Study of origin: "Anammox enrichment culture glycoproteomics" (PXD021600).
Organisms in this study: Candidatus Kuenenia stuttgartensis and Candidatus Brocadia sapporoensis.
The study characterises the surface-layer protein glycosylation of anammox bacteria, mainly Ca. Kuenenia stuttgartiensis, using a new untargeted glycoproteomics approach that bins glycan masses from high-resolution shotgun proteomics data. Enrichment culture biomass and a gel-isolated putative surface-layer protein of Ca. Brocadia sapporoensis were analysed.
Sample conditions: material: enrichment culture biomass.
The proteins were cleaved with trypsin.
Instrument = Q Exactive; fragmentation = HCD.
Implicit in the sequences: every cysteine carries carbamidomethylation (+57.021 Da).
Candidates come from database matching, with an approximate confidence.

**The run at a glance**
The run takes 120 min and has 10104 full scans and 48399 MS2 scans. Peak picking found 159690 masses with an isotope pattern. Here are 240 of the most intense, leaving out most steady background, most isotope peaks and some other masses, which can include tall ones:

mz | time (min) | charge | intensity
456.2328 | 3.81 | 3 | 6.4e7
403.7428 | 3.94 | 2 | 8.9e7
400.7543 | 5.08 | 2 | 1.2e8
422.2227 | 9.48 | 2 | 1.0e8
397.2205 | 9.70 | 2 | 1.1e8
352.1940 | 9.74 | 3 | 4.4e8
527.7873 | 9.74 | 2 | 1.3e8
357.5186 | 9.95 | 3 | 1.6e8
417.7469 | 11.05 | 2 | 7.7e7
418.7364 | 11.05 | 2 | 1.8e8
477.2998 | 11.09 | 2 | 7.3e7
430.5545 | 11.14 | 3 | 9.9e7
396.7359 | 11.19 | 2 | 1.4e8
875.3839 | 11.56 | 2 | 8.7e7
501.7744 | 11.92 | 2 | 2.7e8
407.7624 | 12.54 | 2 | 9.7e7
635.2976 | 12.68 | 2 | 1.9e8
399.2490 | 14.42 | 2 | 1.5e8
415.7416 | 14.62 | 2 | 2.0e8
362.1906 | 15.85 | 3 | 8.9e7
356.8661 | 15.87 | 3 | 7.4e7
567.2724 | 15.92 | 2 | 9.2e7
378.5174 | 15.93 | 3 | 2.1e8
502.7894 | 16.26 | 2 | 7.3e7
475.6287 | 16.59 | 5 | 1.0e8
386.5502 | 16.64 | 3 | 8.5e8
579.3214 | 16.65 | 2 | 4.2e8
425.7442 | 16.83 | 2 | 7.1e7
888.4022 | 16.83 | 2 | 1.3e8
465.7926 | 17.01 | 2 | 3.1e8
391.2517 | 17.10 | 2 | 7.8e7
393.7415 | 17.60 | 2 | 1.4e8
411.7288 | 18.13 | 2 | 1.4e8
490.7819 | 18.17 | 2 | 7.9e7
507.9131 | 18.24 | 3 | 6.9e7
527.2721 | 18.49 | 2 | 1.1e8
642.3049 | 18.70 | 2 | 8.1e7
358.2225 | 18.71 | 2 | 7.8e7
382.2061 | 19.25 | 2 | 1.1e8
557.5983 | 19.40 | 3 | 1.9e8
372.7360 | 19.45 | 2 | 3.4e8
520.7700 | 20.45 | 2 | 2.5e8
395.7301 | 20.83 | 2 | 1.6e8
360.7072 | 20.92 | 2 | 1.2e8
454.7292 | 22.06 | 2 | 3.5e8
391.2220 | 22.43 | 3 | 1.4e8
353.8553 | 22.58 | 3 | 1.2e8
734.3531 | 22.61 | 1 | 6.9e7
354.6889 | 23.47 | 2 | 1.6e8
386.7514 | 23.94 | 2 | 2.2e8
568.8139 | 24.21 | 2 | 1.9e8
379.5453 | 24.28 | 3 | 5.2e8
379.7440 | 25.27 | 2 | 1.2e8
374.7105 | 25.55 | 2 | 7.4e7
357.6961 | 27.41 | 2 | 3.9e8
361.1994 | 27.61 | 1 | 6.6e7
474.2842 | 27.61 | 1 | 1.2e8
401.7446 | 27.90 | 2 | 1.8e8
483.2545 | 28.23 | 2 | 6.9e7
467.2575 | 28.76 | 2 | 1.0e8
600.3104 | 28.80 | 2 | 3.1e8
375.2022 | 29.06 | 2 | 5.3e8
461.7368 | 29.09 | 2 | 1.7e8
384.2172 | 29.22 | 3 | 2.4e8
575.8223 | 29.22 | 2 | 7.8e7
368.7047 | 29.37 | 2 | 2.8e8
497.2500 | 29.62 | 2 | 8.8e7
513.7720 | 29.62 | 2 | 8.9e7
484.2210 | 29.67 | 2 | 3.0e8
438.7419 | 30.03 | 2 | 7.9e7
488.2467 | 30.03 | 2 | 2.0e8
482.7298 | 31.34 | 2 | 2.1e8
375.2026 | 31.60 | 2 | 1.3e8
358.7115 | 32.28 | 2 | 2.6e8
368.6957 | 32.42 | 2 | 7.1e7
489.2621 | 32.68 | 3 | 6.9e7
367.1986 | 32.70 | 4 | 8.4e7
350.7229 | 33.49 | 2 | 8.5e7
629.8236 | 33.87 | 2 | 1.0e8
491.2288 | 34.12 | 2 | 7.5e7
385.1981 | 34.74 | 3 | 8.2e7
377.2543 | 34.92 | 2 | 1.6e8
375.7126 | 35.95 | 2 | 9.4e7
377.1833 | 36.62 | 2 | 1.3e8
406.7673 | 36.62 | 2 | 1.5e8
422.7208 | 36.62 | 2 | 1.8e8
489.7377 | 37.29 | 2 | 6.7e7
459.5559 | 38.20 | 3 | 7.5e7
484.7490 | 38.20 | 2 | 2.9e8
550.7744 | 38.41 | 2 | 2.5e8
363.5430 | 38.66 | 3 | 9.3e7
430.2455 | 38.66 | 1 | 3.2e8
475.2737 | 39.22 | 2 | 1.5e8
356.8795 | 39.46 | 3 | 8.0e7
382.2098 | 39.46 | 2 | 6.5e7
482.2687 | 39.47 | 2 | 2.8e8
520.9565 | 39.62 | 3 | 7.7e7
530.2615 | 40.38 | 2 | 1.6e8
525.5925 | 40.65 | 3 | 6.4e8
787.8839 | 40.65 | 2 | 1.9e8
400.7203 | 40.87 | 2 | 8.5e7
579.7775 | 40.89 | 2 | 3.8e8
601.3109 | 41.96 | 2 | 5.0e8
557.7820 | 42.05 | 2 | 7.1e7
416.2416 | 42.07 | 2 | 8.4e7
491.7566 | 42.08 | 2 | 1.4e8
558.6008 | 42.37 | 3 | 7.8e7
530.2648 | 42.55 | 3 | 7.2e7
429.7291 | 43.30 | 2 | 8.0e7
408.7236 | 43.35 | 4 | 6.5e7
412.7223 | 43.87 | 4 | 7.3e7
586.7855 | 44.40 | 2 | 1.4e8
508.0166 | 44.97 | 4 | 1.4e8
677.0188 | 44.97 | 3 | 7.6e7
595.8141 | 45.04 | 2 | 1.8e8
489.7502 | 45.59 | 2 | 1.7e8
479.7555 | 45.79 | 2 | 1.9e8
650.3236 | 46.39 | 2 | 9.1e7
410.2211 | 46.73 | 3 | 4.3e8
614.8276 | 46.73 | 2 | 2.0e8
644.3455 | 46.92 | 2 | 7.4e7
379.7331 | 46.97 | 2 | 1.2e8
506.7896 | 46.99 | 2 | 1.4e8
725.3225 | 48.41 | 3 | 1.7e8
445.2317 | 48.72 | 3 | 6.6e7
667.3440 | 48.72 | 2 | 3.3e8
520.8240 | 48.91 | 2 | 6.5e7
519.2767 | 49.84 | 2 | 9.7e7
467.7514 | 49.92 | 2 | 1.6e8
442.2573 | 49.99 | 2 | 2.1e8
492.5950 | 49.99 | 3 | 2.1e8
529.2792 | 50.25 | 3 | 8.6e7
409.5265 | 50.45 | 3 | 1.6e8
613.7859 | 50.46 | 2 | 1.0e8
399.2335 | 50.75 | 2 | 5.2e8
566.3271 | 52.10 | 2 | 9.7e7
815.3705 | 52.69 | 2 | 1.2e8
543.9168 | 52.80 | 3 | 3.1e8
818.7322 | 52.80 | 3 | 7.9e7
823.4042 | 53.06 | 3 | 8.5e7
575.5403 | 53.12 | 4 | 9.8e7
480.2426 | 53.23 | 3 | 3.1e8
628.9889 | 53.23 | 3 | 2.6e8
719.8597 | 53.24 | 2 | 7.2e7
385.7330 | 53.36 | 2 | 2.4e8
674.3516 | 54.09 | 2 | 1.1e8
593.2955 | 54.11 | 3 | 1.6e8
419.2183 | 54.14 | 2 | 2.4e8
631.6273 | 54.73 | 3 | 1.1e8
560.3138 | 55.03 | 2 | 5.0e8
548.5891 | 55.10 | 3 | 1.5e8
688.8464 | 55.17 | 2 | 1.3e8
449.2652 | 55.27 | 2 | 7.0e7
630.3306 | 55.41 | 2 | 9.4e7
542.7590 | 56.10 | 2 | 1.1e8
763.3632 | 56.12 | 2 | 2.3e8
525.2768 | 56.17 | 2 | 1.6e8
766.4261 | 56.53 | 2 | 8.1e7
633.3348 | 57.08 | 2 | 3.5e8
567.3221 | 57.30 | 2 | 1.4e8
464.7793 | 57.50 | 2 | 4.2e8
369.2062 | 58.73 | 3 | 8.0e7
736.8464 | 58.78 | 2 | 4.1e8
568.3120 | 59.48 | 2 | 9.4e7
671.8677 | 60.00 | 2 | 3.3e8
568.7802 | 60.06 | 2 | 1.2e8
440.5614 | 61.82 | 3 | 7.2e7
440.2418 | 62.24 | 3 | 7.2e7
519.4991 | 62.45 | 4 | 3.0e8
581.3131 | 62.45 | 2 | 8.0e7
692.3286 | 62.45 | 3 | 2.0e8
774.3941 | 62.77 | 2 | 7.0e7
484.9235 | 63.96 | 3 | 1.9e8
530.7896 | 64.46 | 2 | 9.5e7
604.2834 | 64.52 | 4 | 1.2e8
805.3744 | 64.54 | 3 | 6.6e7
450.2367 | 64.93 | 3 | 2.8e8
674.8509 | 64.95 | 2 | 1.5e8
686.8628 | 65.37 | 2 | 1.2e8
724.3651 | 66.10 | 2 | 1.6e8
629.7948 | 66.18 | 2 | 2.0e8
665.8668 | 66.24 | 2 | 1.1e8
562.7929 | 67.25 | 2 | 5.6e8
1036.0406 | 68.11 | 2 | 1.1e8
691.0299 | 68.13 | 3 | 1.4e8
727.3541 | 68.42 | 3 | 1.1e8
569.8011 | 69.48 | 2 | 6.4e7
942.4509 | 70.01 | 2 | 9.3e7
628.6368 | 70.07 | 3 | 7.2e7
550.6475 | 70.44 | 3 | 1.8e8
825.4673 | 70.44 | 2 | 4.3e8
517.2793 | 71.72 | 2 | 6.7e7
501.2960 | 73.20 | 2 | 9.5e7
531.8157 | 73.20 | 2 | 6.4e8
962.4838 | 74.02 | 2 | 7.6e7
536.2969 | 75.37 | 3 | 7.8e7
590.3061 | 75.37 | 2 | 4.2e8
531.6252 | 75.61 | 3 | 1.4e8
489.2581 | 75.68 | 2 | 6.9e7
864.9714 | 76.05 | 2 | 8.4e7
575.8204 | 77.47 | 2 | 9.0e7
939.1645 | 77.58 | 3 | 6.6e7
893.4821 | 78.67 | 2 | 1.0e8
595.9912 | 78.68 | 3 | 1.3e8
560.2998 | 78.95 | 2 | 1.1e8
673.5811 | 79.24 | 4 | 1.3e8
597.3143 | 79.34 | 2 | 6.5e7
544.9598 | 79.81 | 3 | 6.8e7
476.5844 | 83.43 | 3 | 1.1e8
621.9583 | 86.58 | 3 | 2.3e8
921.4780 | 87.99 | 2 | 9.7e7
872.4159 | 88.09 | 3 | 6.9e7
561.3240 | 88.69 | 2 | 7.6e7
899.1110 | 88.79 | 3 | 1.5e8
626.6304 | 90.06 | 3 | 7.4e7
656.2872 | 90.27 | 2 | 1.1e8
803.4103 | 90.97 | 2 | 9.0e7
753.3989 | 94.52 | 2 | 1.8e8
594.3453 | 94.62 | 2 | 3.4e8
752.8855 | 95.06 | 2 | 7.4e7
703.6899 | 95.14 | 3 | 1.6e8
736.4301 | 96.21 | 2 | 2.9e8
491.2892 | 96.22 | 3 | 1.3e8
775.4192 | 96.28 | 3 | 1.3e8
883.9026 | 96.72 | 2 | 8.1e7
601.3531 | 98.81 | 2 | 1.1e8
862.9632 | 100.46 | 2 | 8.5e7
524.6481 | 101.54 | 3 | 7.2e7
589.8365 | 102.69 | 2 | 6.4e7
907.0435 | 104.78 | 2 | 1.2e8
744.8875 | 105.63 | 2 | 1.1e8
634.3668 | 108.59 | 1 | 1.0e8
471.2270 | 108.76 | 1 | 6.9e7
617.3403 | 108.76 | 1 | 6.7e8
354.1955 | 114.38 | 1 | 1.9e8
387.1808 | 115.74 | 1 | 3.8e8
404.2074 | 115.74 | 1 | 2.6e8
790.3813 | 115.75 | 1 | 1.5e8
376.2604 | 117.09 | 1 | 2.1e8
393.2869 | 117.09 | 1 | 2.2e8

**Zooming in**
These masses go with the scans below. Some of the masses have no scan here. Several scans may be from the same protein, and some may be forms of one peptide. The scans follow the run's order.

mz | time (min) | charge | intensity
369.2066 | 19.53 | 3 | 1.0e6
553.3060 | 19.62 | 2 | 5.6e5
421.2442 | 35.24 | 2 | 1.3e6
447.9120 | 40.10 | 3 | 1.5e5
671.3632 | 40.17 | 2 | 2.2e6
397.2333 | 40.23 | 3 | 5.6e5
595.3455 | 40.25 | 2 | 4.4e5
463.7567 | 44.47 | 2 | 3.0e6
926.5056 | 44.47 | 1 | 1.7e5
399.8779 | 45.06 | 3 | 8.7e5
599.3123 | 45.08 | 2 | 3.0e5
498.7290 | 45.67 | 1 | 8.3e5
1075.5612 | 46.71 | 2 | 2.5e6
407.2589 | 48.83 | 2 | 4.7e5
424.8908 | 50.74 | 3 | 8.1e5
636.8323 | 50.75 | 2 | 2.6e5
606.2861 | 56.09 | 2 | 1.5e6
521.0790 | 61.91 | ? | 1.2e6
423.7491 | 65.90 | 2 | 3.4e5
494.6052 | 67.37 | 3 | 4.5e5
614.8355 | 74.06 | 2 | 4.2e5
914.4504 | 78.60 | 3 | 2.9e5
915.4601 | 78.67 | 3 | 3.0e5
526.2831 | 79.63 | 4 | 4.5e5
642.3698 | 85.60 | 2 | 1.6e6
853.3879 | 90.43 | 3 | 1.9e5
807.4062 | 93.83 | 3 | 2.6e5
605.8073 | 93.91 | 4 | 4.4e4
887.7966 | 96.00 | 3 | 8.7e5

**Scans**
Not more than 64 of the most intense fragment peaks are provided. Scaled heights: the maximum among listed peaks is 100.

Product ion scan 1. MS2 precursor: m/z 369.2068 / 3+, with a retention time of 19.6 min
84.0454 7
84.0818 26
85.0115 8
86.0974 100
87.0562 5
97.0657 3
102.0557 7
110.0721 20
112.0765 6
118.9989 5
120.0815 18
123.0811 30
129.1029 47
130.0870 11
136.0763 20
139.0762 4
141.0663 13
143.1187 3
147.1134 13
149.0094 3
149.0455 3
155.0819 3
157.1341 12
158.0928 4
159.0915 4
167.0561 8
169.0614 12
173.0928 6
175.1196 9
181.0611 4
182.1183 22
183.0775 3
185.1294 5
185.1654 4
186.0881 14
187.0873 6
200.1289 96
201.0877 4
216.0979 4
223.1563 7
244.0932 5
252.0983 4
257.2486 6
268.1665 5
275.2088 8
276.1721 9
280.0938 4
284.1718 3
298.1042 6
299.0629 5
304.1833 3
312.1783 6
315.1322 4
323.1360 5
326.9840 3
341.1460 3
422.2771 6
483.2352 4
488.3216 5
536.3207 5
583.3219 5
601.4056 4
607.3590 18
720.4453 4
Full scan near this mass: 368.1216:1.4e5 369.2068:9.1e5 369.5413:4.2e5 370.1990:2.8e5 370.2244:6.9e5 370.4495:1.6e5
Assigned peaks: y1 +K = 147.1134, y2 +K = 275.2088, y3 +F = 422.2771, y4 +N = 536.3207, y5 +A = 607.3590, y5²⁺ = 304.1833, y6 +I = 720.4453, b2 +AN = 186.0881, b3 +E = 315.1322, y1-H2O = 129.1029, y1-NH3 = 130.0870, b2-NH3 = 169.0614, b3-NH3 = 298.1042, a2 = 158.0928, Imm-E-H2O = 84.0454, Imm-K-NH3 = 84.0818, Imm-L/I = 86.0974, Imm-N = 87.0562, Imm-E = 102.0557, Imm-F = 120.0815
Leading candidate: ANEAIANFKK 99%

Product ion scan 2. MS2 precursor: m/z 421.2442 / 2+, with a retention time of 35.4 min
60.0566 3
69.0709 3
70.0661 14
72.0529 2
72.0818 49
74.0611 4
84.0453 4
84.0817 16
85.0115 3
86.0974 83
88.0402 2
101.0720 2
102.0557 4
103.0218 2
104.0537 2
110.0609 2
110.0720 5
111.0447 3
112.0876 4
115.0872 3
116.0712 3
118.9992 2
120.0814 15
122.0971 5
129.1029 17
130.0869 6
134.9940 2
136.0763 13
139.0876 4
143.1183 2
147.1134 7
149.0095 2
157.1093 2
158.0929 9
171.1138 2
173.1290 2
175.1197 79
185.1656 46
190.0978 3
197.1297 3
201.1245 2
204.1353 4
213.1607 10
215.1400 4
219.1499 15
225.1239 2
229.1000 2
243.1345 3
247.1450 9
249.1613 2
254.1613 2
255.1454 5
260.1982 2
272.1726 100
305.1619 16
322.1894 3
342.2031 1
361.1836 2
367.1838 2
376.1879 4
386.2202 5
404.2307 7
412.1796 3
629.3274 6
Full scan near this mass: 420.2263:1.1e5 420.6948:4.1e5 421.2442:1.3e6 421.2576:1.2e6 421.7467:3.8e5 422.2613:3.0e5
Assigned peaks: y1 +R = 175.1197, y2 +P = 272.1726, y5 +ELD = 629.3274, b2 +VI = 213.1607, b3 +E = 342.2031, y1-H2O = 157.1093, y1-NH3 = 158.0929, y2-H2O = 254.1613, y2-NH3 = 255.1454, a2 = 185.1656, int. IE-CO = 215.1400, int. IE-H2O = 225.1239, int. IE = 243.1345, Imm-P = 70.0661, Imm-V = 72.0818, Imm-E-H2O = 84.0453, Imm-L/I = 86.0974, Imm-D = 88.0402, Imm-E = 102.0557, Imm-R-NH3 = 112.0876
Leading candidate: VIELDPR 80%

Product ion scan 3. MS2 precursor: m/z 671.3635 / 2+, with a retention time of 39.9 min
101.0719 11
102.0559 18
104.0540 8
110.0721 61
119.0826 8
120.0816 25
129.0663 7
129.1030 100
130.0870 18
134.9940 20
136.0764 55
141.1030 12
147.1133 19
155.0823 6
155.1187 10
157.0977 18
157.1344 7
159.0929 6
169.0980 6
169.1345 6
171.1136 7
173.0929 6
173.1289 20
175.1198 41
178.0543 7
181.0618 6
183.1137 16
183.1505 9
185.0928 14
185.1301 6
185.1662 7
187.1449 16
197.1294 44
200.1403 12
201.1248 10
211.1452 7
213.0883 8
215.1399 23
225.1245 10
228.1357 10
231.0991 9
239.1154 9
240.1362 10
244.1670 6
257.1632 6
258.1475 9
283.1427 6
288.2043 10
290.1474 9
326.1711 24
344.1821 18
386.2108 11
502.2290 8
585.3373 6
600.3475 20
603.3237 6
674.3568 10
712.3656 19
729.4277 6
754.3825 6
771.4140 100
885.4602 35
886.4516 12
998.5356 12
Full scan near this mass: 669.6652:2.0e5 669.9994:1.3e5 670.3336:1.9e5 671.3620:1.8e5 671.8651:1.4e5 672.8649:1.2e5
Assigned peaks: y1 +R = 175.1198, y5 = 603.3237, y6 +A = 674.3568, y7 +P = 771.4140, y7²⁺ = 386.2108, y8 +N = 885.4602, y9 +L = 998.5356, b2 +LT = 215.1399, b3 +E = 344.1821, y2-NH3 = 257.1632, y7-NH3 = 754.3825, b2-H2O = 197.1294, b3-H2O = 326.1711, a2 = 187.1449, int. NPA = 283.1427, Imm-E = 102.0559
Leading candidate: LTELNPANTNVR 99%

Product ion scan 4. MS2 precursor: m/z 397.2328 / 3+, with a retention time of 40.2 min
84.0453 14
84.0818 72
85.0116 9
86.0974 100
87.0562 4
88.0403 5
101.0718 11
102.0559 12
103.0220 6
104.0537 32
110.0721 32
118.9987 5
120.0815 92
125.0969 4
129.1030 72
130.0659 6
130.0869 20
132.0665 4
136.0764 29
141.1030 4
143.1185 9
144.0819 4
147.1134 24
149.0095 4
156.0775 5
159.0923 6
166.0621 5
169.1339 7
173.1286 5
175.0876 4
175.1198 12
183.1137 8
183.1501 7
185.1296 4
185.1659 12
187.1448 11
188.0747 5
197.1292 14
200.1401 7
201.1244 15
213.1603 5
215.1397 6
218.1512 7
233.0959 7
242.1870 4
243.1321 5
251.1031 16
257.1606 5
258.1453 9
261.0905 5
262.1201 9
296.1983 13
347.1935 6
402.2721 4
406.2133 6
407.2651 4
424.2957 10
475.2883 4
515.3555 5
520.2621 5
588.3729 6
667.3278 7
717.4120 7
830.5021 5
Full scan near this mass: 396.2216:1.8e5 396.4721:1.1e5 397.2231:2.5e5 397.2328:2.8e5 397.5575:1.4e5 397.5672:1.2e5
Assigned peaks: y1 +K = 147.1134, y3 +MQ = 406.2133, y4 +N = 520.2621, y5 +F = 667.3278, b4 = 424.2957, y1-H2O = 129.1030, y1-NH3 = 130.0869, y2-H2O = 257.1606, y2-NH3 = 258.1453, b4-NH3 = 407.2651, int. VPV = 296.1983, Imm-Q-NH3 = 84.0453, Imm-K-NH3 = 84.0818, Imm-N = 87.0562, Imm-Q = 101.0718, Imm-M = 104.0537, Imm-F = 120.0815
Leading candidate: KVPVVFNMQK 99%

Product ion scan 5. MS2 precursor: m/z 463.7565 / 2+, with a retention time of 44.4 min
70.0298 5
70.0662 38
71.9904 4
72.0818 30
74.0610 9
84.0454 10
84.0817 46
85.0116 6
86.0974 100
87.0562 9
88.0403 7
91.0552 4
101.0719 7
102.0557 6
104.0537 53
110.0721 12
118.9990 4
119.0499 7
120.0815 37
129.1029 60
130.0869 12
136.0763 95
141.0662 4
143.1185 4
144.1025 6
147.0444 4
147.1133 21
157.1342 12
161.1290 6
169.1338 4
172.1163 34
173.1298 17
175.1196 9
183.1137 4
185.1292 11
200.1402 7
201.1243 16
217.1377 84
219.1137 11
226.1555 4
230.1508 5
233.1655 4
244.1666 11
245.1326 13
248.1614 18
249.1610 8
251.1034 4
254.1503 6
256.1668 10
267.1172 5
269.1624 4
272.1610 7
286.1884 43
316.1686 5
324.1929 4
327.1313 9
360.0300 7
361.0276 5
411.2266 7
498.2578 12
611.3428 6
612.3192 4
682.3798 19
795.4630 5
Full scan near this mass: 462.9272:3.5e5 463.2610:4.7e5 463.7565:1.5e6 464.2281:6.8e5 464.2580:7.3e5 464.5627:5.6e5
Assigned peaks: y1 +K = 147.1133, y2 +T = 248.1614, y3 +Y = 411.2266, y4 +S = 498.2578, y5 +L = 611.3428, y6 +A = 682.3798, y7 +L = 795.4630, b2 +ML = 245.1326, b3 +A = 316.1686, y1-H2O = 129.1029, y1-NH3 = 130.0869, y2-H2O = 230.1508, a2 = 217.1377, int. LA-CO = 157.1342, int. LS-CO = 173.1298, int. LS-H2O = 183.1137, int. LA = 185.1292, int. LS = 201.1243, int. SY = 251.1034, int. ALS-H2O = 254.1503, int. ALS = 272.1610, Imm-T = 74.0610, Imm-K-NH3 = 84.0817, Imm-L/I = 86.0974, Imm-M = 104.0537, Imm-Y = 136.0763
Leading candidate: MLALSYTK 99%

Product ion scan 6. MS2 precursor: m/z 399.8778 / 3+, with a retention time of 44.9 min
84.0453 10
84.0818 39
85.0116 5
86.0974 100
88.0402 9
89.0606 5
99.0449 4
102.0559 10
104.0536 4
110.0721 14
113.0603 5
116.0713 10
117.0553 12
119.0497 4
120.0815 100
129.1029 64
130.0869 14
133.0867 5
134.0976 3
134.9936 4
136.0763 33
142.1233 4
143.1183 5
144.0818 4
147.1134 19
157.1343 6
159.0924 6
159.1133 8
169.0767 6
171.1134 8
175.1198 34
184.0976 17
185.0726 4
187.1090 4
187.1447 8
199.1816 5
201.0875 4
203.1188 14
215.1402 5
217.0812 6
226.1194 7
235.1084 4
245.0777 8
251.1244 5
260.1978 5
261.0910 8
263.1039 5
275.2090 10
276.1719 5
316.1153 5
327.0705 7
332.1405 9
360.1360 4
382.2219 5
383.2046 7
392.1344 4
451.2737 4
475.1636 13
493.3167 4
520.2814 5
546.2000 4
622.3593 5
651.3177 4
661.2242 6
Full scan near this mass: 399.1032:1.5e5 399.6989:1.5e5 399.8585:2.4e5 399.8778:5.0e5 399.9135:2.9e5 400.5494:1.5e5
Assigned peaks: y1 +K = 147.1134, y2 +K = 275.2090, y4 +AF = 493.3167, y5 +E = 622.3593, b2 +FD = 263.1039, y1-H2O = 129.1029, y1-NH3 = 130.0869, a2 = 235.1084, int. DEA = 316.1153, Imm-E-H2O = 84.0453, Imm-K-NH3 = 84.0818, Imm-L/I = 86.0974, Imm-D = 88.0402, Imm-E = 102.0559, Imm-F = 120.0815
Leading candidate: FDEAIEAFKK 99%

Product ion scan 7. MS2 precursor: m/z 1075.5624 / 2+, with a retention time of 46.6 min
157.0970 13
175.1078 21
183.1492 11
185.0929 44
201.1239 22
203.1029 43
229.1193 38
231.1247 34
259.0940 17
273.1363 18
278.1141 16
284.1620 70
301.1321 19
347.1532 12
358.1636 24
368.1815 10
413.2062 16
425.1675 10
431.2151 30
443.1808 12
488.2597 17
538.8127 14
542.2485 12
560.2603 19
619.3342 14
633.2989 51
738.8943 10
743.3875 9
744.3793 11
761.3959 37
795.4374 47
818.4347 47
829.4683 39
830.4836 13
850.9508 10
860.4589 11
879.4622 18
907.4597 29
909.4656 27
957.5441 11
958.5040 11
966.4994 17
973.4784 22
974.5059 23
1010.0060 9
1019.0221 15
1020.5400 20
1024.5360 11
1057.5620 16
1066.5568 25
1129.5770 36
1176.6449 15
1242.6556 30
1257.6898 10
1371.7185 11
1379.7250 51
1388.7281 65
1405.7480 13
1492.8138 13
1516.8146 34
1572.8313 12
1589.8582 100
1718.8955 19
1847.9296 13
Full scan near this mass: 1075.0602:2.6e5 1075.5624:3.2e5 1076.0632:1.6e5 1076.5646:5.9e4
Assigned peaks: nothing assigned
Leading candidate: unassigned
Some peaks fit a peptide that may have been co-isolated: TTVEEPIHIRPDKHYNSI/2 at m/z 1075.06, with b2 = 203.1029, b4 = 431.2151, b5 = 560.2603, y5 = 633.2989, y6 = 761.3959, y8 = 973.4784, b9 = 1020.5400, y9 = 1129.5770, b10 = 1176.6449, y10 = 1242.6556, y11 = 1379.7250, b13 = 1516.8146, y13 = 1589.8582, y14 = 1718.8955, y15 = 1847.9296

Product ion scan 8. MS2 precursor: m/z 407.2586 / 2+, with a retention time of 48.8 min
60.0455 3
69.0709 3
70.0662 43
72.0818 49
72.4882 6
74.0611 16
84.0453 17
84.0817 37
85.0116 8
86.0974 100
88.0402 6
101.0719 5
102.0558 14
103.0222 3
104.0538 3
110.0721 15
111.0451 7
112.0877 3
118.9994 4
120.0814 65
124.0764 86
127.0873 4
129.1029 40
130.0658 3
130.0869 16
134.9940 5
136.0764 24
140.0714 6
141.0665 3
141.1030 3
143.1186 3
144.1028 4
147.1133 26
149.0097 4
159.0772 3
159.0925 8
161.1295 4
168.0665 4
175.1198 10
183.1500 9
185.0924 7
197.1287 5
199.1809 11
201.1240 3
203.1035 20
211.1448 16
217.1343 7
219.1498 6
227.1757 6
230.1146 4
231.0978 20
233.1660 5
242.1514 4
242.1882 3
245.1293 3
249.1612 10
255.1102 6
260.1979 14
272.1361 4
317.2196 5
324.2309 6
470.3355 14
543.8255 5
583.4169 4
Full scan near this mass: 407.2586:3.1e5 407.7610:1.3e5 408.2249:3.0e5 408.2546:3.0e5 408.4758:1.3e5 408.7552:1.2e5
Assigned peaks: y1 +K = 147.1133, y2 +L = 260.1979, y4 +PL = 470.3355, y5 +I = 583.4169, b2 +TE = 231.0978, y1-H2O = 129.1029, y1-NH3 = 130.0869, y2-H2O = 242.1882, a1 = 74.0611, a2 = 203.1035, int. IPL = 324.2309, Imm-P = 70.0662, Imm-E-H2O = 84.0453, Imm-K-NH3 = 84.0817, Imm-L/I = 86.0974, Imm-E = 102.0558
Leading candidate: TEIPLLK 65%

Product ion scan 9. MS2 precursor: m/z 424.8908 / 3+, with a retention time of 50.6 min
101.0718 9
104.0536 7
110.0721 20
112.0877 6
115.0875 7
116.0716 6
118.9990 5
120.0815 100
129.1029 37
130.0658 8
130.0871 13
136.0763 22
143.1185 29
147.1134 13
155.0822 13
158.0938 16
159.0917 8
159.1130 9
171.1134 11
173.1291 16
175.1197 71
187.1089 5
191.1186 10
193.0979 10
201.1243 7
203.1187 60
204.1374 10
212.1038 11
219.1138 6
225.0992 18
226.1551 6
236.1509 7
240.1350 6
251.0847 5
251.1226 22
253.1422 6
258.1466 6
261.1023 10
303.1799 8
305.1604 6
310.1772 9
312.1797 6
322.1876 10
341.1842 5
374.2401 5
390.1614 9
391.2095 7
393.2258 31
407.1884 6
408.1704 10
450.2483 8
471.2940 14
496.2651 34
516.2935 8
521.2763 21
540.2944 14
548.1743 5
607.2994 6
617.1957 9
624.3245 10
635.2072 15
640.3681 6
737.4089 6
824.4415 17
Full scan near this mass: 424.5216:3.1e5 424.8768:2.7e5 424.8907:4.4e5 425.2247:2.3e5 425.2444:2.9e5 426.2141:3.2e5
Assigned peaks: y1 +R = 175.1197, y4 +PHS = 496.2651, y5 +Q = 624.3245, y6 +I = 737.4089, y7 +S = 824.4415, y1-NH3 = 158.0938, y5-NH3 = 607.2994, a2 = 251.1226, int. GIS-H2O = 240.1350, int. GIS = 258.1466, Imm-Q = 101.0718, Imm-M = 104.0536, Imm-H = 110.0721, Imm-R-NH3 = 112.0877, Imm-F = 120.0815
Leading candidate: FMGISIQPHSR 98%

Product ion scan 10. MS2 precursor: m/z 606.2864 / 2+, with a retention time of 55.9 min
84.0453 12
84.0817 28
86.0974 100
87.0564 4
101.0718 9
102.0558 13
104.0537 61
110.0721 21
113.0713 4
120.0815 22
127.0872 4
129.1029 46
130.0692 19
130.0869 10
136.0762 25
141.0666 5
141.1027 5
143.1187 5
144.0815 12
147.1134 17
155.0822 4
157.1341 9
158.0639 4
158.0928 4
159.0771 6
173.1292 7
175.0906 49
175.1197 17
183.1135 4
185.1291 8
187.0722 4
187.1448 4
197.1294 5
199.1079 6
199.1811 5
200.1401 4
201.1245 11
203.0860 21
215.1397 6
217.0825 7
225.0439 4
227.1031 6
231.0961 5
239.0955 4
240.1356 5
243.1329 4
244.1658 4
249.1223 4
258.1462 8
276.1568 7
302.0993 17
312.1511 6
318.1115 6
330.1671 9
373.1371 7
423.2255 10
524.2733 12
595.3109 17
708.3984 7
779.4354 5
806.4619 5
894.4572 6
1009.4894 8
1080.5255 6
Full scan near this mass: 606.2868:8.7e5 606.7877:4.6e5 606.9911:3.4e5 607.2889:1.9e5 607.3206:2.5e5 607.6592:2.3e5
Assigned peaks: y1 +K = 147.1134, y2 +E = 276.1568, y3 +F = 423.2255, y4 +T = 524.2733, y5 +A = 595.3109, y6 +I = 708.3984, y7 +A = 779.4354, y8 +D = 894.4572, y9 +D = 1009.4894, y10 +A = 1080.5255, b2 +MA = 203.0860, b3 +D = 318.1115, y1-H2O = 129.1029, y1-NH3 = 130.0869, y2-H2O = 258.1462, a2 = 175.0906, int. AI-CO = 157.1341, int. AD-CO = 159.0771, int. AI = 185.1291, int. AD = 187.0722, int. TF = 249.1223, int. ADD = 302.0993, int. ADDA = 373.1371, Imm-E-H2O = 84.0453, Imm-K-NH3 = 84.0817, Imm-L/I = 86.0974, Imm-E = 102.0558, Imm-M = 104.0537, Imm-F = 120.0815
Leading candidate: MADDAIATFEK 99%

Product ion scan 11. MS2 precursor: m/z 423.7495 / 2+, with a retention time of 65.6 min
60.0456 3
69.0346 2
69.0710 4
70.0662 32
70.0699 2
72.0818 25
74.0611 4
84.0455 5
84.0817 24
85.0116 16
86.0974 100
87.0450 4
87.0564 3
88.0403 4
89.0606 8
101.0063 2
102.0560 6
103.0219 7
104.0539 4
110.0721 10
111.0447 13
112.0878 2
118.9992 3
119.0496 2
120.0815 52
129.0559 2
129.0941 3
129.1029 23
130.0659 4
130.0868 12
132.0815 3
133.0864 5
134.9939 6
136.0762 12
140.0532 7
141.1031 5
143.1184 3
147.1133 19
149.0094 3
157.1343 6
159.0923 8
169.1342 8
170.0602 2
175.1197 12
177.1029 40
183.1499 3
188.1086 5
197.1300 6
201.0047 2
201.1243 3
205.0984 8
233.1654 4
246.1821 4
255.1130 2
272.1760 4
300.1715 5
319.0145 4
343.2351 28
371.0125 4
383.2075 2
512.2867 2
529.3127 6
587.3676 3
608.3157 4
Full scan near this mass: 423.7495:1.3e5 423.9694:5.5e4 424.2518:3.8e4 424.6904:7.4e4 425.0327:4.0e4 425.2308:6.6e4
Assigned peaks: y1 +K = 147.1133, y2 +V = 246.1821, y3 +P = 343.2351, y4 +W = 529.3127, b2 +GF = 205.0984, y1-H2O = 129.1029, y1-NH3 = 130.0868, y4-NH3 = 512.2867, b3-H2O = 300.1715, a2 = 177.1029, int. PV-CO = 169.1342, int. PV = 197.1300, int. WPV = 383.2075, Imm-P = 70.0662, Imm-V = 72.0818, Imm-K-NH3 = 84.0817, Imm-L/I = 86.0974, Imm-F = 120.0815, Imm-W = 159.0923
Leading candidate: GFIWPVK 70%

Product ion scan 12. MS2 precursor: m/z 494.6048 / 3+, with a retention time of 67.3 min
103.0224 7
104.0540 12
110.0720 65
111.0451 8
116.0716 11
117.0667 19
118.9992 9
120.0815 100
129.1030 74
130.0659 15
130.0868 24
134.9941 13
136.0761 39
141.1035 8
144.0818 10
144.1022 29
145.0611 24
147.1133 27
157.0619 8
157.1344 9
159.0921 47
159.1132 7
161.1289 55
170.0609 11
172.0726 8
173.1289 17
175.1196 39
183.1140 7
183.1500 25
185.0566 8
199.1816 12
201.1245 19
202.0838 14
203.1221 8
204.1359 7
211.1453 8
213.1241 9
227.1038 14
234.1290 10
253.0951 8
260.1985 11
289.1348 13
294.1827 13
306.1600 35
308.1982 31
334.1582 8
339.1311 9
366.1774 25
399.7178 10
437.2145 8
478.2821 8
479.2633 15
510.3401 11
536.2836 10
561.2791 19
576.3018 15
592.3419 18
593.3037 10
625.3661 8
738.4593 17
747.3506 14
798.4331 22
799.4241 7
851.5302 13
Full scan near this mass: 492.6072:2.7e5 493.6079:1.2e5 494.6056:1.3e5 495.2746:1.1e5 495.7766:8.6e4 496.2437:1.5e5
Assigned peaks: y1 +K = 147.1133, y2 +I = 260.1985, y4 +HL = 510.3401, y5 +D = 625.3661, y6 +L = 738.4593, y7 +I = 851.5302, b2 +SG = 145.0611, b3 +G = 202.0838, y1-H2O = 129.1030, y1-NH3 = 130.0868, a2 = 117.0667, Imm-H = 110.0720
Leading candidate: SGGNSDIILDHLIK 99%

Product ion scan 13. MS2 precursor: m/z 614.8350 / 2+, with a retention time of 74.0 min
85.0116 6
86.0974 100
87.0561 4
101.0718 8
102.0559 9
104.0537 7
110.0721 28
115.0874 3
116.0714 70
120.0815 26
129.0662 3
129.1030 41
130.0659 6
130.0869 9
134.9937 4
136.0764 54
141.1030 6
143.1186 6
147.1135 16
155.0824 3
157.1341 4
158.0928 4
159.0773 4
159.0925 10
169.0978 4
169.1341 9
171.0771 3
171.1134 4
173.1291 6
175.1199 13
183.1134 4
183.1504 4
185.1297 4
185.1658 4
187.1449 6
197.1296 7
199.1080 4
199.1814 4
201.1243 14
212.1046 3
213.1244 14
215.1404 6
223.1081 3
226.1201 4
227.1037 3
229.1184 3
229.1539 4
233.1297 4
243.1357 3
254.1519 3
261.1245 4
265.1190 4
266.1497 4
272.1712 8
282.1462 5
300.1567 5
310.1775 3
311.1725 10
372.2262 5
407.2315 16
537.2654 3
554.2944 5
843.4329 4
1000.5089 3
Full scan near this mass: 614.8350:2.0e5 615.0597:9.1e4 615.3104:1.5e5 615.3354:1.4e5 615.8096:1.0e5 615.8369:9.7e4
Assigned peaks: nothing assigned
Leading candidate: none found

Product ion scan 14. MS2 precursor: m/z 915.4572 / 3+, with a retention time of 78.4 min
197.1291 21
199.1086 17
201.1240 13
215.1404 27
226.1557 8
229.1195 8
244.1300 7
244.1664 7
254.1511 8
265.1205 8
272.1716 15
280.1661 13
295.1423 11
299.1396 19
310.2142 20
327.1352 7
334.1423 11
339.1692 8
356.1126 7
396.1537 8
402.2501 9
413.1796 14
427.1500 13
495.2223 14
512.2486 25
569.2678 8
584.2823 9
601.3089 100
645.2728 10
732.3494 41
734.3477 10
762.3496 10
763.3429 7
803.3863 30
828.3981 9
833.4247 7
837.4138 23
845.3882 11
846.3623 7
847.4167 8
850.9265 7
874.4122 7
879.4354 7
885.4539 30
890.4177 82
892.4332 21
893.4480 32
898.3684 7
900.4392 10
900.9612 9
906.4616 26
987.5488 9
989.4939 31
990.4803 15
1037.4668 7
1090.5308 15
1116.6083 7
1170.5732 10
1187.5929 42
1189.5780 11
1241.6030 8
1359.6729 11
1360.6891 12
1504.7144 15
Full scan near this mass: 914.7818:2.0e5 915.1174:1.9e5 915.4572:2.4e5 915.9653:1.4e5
Assigned peaks: y5 = 601.3089, y6 +M = 732.3494, y7 +A = 803.3863, y8 +S = 890.4177, y9 +V = 989.4939, y10 +T = 1090.5308, y11 +P = 1187.5929, b2 +IT = 215.1404, y5-NH3 = 584.2823, y11-NH3 = 1170.5732, b2-H2O = 197.1291, b3-H2O = 310.2142, int. PT = 199.1086, int. TV = 201.1240, int. YT = 265.1205, int. PSNN = 413.1796, int. PSNNV = 512.2486
Leading candidate: ITIPSNNVSYTYSNPTVSAMPSQNR via the M+3 peak 85%

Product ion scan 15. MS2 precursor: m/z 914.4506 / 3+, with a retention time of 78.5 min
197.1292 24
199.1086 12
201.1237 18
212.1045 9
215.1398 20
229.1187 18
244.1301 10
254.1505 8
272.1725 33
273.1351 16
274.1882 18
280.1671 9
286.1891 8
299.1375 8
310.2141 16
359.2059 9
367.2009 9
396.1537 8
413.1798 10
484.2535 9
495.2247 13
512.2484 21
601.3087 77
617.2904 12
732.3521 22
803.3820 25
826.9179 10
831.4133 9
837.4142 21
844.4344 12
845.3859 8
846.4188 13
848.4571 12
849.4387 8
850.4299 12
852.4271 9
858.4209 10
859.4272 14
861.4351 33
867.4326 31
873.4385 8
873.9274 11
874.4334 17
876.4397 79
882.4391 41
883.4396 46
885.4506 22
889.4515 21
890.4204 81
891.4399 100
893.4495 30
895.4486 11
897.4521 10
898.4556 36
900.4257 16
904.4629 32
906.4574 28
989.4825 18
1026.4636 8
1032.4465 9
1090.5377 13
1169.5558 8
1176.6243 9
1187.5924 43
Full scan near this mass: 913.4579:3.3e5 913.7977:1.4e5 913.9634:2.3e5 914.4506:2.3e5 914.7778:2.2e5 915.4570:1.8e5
Assigned peaks: y5 = 601.3087, y6 +M = 732.3521, y7 +A = 803.3820, y8 +S = 890.4204, y9 +V = 989.4825, y10 +T = 1090.5377, y11 +P = 1187.5924, b2 +IT = 215.1398, b2-H2O = 197.1292, b3-H2O = 310.2141, int. PSN = 299.1375, int. PSNN = 413.1798, int. PSNNV = 512.2484
Leading candidate: ITIPSNNVSYTYSNPTVSAMPSQNR 90%

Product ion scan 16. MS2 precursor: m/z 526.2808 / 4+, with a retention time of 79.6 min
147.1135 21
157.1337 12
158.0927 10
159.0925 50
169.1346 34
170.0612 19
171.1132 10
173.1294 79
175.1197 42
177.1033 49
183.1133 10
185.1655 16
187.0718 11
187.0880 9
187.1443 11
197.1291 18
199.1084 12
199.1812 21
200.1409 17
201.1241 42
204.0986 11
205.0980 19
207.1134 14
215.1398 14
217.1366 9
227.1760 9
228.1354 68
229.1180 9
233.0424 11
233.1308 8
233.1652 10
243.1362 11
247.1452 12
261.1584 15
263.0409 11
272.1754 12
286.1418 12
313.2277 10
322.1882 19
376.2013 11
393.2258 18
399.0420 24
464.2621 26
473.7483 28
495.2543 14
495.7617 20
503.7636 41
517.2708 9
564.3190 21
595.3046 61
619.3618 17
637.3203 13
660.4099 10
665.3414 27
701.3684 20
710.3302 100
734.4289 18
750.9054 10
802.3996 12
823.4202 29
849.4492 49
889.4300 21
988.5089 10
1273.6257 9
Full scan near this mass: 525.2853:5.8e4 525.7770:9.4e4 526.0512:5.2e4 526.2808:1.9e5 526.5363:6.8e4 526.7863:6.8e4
Assigned peaks: y1 +R = 175.1197, y5 = 665.3414, y6 +H = 802.3996, y7 +S = 889.4300, y8 +V = 988.5089, y11 +GDI = 1273.6257, y11²⁺ = 637.3203, y12²⁺ +K = 701.3684, y13²⁺ +V = 750.9054, b2 +GF = 205.0980, b15²⁺ = 849.4492, y1-NH3 = 158.0927, b2-H2O = 187.0880, a2 = 177.1033, int. GDI = 286.1418, Imm-W = 159.0925
Leading candidate: GFIWPVKGDIVSHFNQTR via the M+1 peak 99%

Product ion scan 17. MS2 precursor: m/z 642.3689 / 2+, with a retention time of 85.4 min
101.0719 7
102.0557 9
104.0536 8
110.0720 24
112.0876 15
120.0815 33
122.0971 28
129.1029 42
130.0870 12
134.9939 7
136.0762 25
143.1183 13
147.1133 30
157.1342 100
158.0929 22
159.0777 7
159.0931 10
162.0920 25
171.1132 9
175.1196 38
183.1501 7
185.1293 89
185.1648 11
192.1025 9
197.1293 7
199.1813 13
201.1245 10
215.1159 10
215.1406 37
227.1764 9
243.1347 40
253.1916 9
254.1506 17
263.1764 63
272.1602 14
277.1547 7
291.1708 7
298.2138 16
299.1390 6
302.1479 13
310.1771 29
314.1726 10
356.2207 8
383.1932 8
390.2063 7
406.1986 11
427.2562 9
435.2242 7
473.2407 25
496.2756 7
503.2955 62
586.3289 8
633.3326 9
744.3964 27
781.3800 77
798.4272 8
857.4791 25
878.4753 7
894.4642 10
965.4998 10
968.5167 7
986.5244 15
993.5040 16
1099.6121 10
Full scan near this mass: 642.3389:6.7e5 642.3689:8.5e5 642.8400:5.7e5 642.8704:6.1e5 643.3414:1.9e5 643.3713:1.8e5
Assigned peaks: y1 +K = 147.1133, y2 +Y = 310.1771, y3 +Y = 473.2407, y4 +L = 586.3289, y6 +GT = 744.3964, y7 +L = 857.4791, y8 +E = 986.5244, y9 +L = 1099.6121, b2 +AL = 185.1293, b3 +L = 298.2138, b4 +E = 427.2562, y1-H2O = 129.1029, y1-NH3 = 130.0870, y8-H2O = 968.5167, a2 = 157.1342, int. LGT-H2O = 254.1506, int. LGT = 272.1602, int. LLE = 356.2207, int. GTLY = 435.2242, Imm-E = 102.0557, Imm-Y = 136.0762
Leading candidate: ALLELGTLYYK 99%

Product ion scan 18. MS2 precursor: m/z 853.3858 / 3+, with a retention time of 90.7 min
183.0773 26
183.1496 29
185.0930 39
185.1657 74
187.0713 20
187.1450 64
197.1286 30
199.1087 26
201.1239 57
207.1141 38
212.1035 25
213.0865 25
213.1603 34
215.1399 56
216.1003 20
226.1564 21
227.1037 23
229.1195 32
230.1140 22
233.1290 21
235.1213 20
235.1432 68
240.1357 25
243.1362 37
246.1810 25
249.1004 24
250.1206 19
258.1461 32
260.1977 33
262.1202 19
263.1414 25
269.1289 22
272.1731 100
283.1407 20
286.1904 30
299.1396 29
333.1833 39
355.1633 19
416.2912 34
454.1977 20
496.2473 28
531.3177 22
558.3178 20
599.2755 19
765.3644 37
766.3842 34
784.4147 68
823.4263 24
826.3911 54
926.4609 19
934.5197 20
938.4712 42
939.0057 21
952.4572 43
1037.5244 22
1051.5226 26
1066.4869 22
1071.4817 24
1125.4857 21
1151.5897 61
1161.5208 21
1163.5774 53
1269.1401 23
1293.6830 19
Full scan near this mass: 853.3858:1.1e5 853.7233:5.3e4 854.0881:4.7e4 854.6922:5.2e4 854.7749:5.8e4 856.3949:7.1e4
Assigned peaks: y3 +GEK = 333.1833, y4 +Y = 496.2473, y7 +GCI = 826.3911, b2 +YV = 263.1414, y2-H2O = 258.1461, a2 = 235.1432
Leading candidate: YVSLDQGNANVYYNMGCIYGEK 60%

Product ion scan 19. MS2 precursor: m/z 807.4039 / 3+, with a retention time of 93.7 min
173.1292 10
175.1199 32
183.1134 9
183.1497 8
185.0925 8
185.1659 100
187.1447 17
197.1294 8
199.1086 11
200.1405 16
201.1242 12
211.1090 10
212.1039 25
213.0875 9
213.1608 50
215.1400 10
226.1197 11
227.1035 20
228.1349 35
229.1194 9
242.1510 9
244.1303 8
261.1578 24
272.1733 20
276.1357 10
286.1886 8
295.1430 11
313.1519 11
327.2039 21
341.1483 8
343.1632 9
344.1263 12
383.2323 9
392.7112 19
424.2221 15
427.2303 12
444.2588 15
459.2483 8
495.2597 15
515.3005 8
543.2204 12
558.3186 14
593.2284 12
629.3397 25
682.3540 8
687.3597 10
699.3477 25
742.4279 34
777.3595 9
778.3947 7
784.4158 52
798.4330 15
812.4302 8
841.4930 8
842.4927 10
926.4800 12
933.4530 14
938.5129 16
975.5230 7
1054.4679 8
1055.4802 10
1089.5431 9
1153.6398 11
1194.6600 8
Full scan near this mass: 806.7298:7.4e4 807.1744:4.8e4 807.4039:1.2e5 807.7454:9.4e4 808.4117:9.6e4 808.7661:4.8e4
Assigned peaks: y2 +NK = 261.1578, y3 +Y = 424.2221, y4 +A = 495.2597, y6 +GF = 699.3477, y7 +L = 812.4302, y8 +N = 926.4800, y9 +Y = 1089.5431, y16²⁺ = 933.4530, b2 +VL = 213.1608, b3 +N = 327.2039, y2-NH3 = 244.1303, y5-NH3²⁺ = 313.1519, a2 = 185.1659, int. GFA = 276.1357, int. PEN = 341.1483, int. NLD = 343.1632
Leading candidate: VLNLDPENHDALYNLGFAYNK 99%

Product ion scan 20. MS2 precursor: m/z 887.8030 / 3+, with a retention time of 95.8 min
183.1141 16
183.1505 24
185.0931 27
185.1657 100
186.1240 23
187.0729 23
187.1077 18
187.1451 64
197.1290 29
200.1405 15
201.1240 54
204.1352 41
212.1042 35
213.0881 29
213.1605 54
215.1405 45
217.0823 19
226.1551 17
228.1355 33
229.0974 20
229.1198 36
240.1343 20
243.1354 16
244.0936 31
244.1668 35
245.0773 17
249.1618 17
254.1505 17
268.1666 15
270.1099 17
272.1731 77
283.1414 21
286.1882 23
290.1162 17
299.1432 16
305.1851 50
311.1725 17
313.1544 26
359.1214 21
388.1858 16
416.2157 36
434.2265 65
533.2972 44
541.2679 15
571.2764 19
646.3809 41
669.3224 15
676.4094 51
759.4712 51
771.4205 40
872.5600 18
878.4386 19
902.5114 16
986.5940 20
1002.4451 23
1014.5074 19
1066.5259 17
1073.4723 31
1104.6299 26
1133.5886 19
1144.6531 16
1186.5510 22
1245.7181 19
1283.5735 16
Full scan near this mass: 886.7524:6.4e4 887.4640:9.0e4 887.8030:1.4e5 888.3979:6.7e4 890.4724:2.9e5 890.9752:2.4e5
Assigned peaks: nothing assigned
Leading candidate: no reliable match

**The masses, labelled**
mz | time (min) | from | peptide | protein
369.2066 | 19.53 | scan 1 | ANEAIANFKK | Uncharacterized protein (Q1Q6D5)
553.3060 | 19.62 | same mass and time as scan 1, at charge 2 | ANEAIANFKK | Uncharacterized protein (Q1Q6D5)
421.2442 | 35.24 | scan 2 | VIELDPR (uncertain) | Uncharacterized protein (Q1Q6D5), if the peptide is right
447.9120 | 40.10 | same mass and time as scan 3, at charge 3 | LTELNPANTNVR | Uncharacterized protein (Q1Q6D5)
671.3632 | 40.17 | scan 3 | LTELNPANTNVR | Uncharacterized protein (Q1Q6D5)
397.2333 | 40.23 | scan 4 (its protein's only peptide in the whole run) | KVPVVFNMQK | NuoM (rests on one peptide)
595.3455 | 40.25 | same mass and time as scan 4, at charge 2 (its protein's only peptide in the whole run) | KVPVVFNMQK | NuoM (rests on one peptide)
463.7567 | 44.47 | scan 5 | MLALSYTK | Uncharacterized protein (Q1Q6D5)
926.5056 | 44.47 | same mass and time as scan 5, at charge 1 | MLALSYTK | Uncharacterized protein (Q1Q6D5)
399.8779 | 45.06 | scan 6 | FDEAIEAFKK | Uncharacterized protein (Q1Q6D5)
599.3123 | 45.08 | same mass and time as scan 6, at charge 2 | FDEAIEAFKK | Uncharacterized protein (Q1Q6D5)
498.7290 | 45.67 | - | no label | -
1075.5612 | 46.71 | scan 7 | no label | -
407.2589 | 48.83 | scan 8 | TEIPLLK (uncertain) | Murein hydrolase activator NlpD (Q1Q3B1), if the peptide is right
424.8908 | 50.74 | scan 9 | FMGISIQPHSR | Murein hydrolase activator NlpD (Q1Q3B1)
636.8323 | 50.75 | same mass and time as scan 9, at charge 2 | FMGISIQPHSR | Murein hydrolase activator NlpD (Q1Q3B1)
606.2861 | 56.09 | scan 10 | MADDAIATFEK | Uncharacterized protein (Q1Q6D5)
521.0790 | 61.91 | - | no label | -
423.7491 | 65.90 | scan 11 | GFIWPVK (uncertain) | Murein hydrolase activator NlpD (Q1Q3B1), if the peptide is right
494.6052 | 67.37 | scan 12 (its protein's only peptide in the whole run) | SGGNSDIILDHLIK | NAD(P)H dependent FMN reductase-like protein (A0A2C9CE77) (rests on one peptide)
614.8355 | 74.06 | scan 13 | no label | -
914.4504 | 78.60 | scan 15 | ITIPSNNVSYTYSNPTVSAMPSQNR | Murein hydrolase activator NlpD (Q1Q3B1)
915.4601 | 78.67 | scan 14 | ITIPSNNVSYTYSNPTVSAMPSQNR via the M+3 peak | Murein hydrolase activator NlpD (Q1Q3B1)
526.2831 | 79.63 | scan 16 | GFIWPVKGDIVSHFNQTR via the M+1 peak | Murein hydrolase activator NlpD (Q1Q3B1)
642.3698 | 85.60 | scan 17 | ALLELGTLYYK | Uncharacterized protein (Q1Q6D5)
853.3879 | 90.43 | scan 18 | YVSLDQGNANVYYNMGCIYGEK (uncertain) | Uncharacterized protein (Q1Q6D5), if the peptide is right
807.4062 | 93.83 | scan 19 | VLNLDPENHDALYNLGFAYNK | Uncharacterized protein (Q1Q6D5)
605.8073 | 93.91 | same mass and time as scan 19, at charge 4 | VLNLDPENHDALYNLGFAYNK | Uncharacterized protein (Q1Q6D5)
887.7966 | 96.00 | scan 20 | no label | -

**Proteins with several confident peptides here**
- Scans 1, 3, 5, 6, 10, 17 and 19: 7 peptides of Uncharacterized protein (KsCSTR_36770, Q1Q6D5, Kuenenia stuttgartiensis). These scans cover residues 146-153, 157-166, 177-187, 190-200, 259-289 and 303-314 of its 344 residues. Scans 2 and 18 may belong here too.
- Scans 9, 14, 15 and 16: 3 peptides of Murein hydrolase activator NlpD (KsCSTR_22310, Q1Q3B1, Kuenenia stuttgartiensis). These scans cover residues 97-121, 127-144 and 149-159 of its 248 residues. Scans 8 and 11 may belong here too.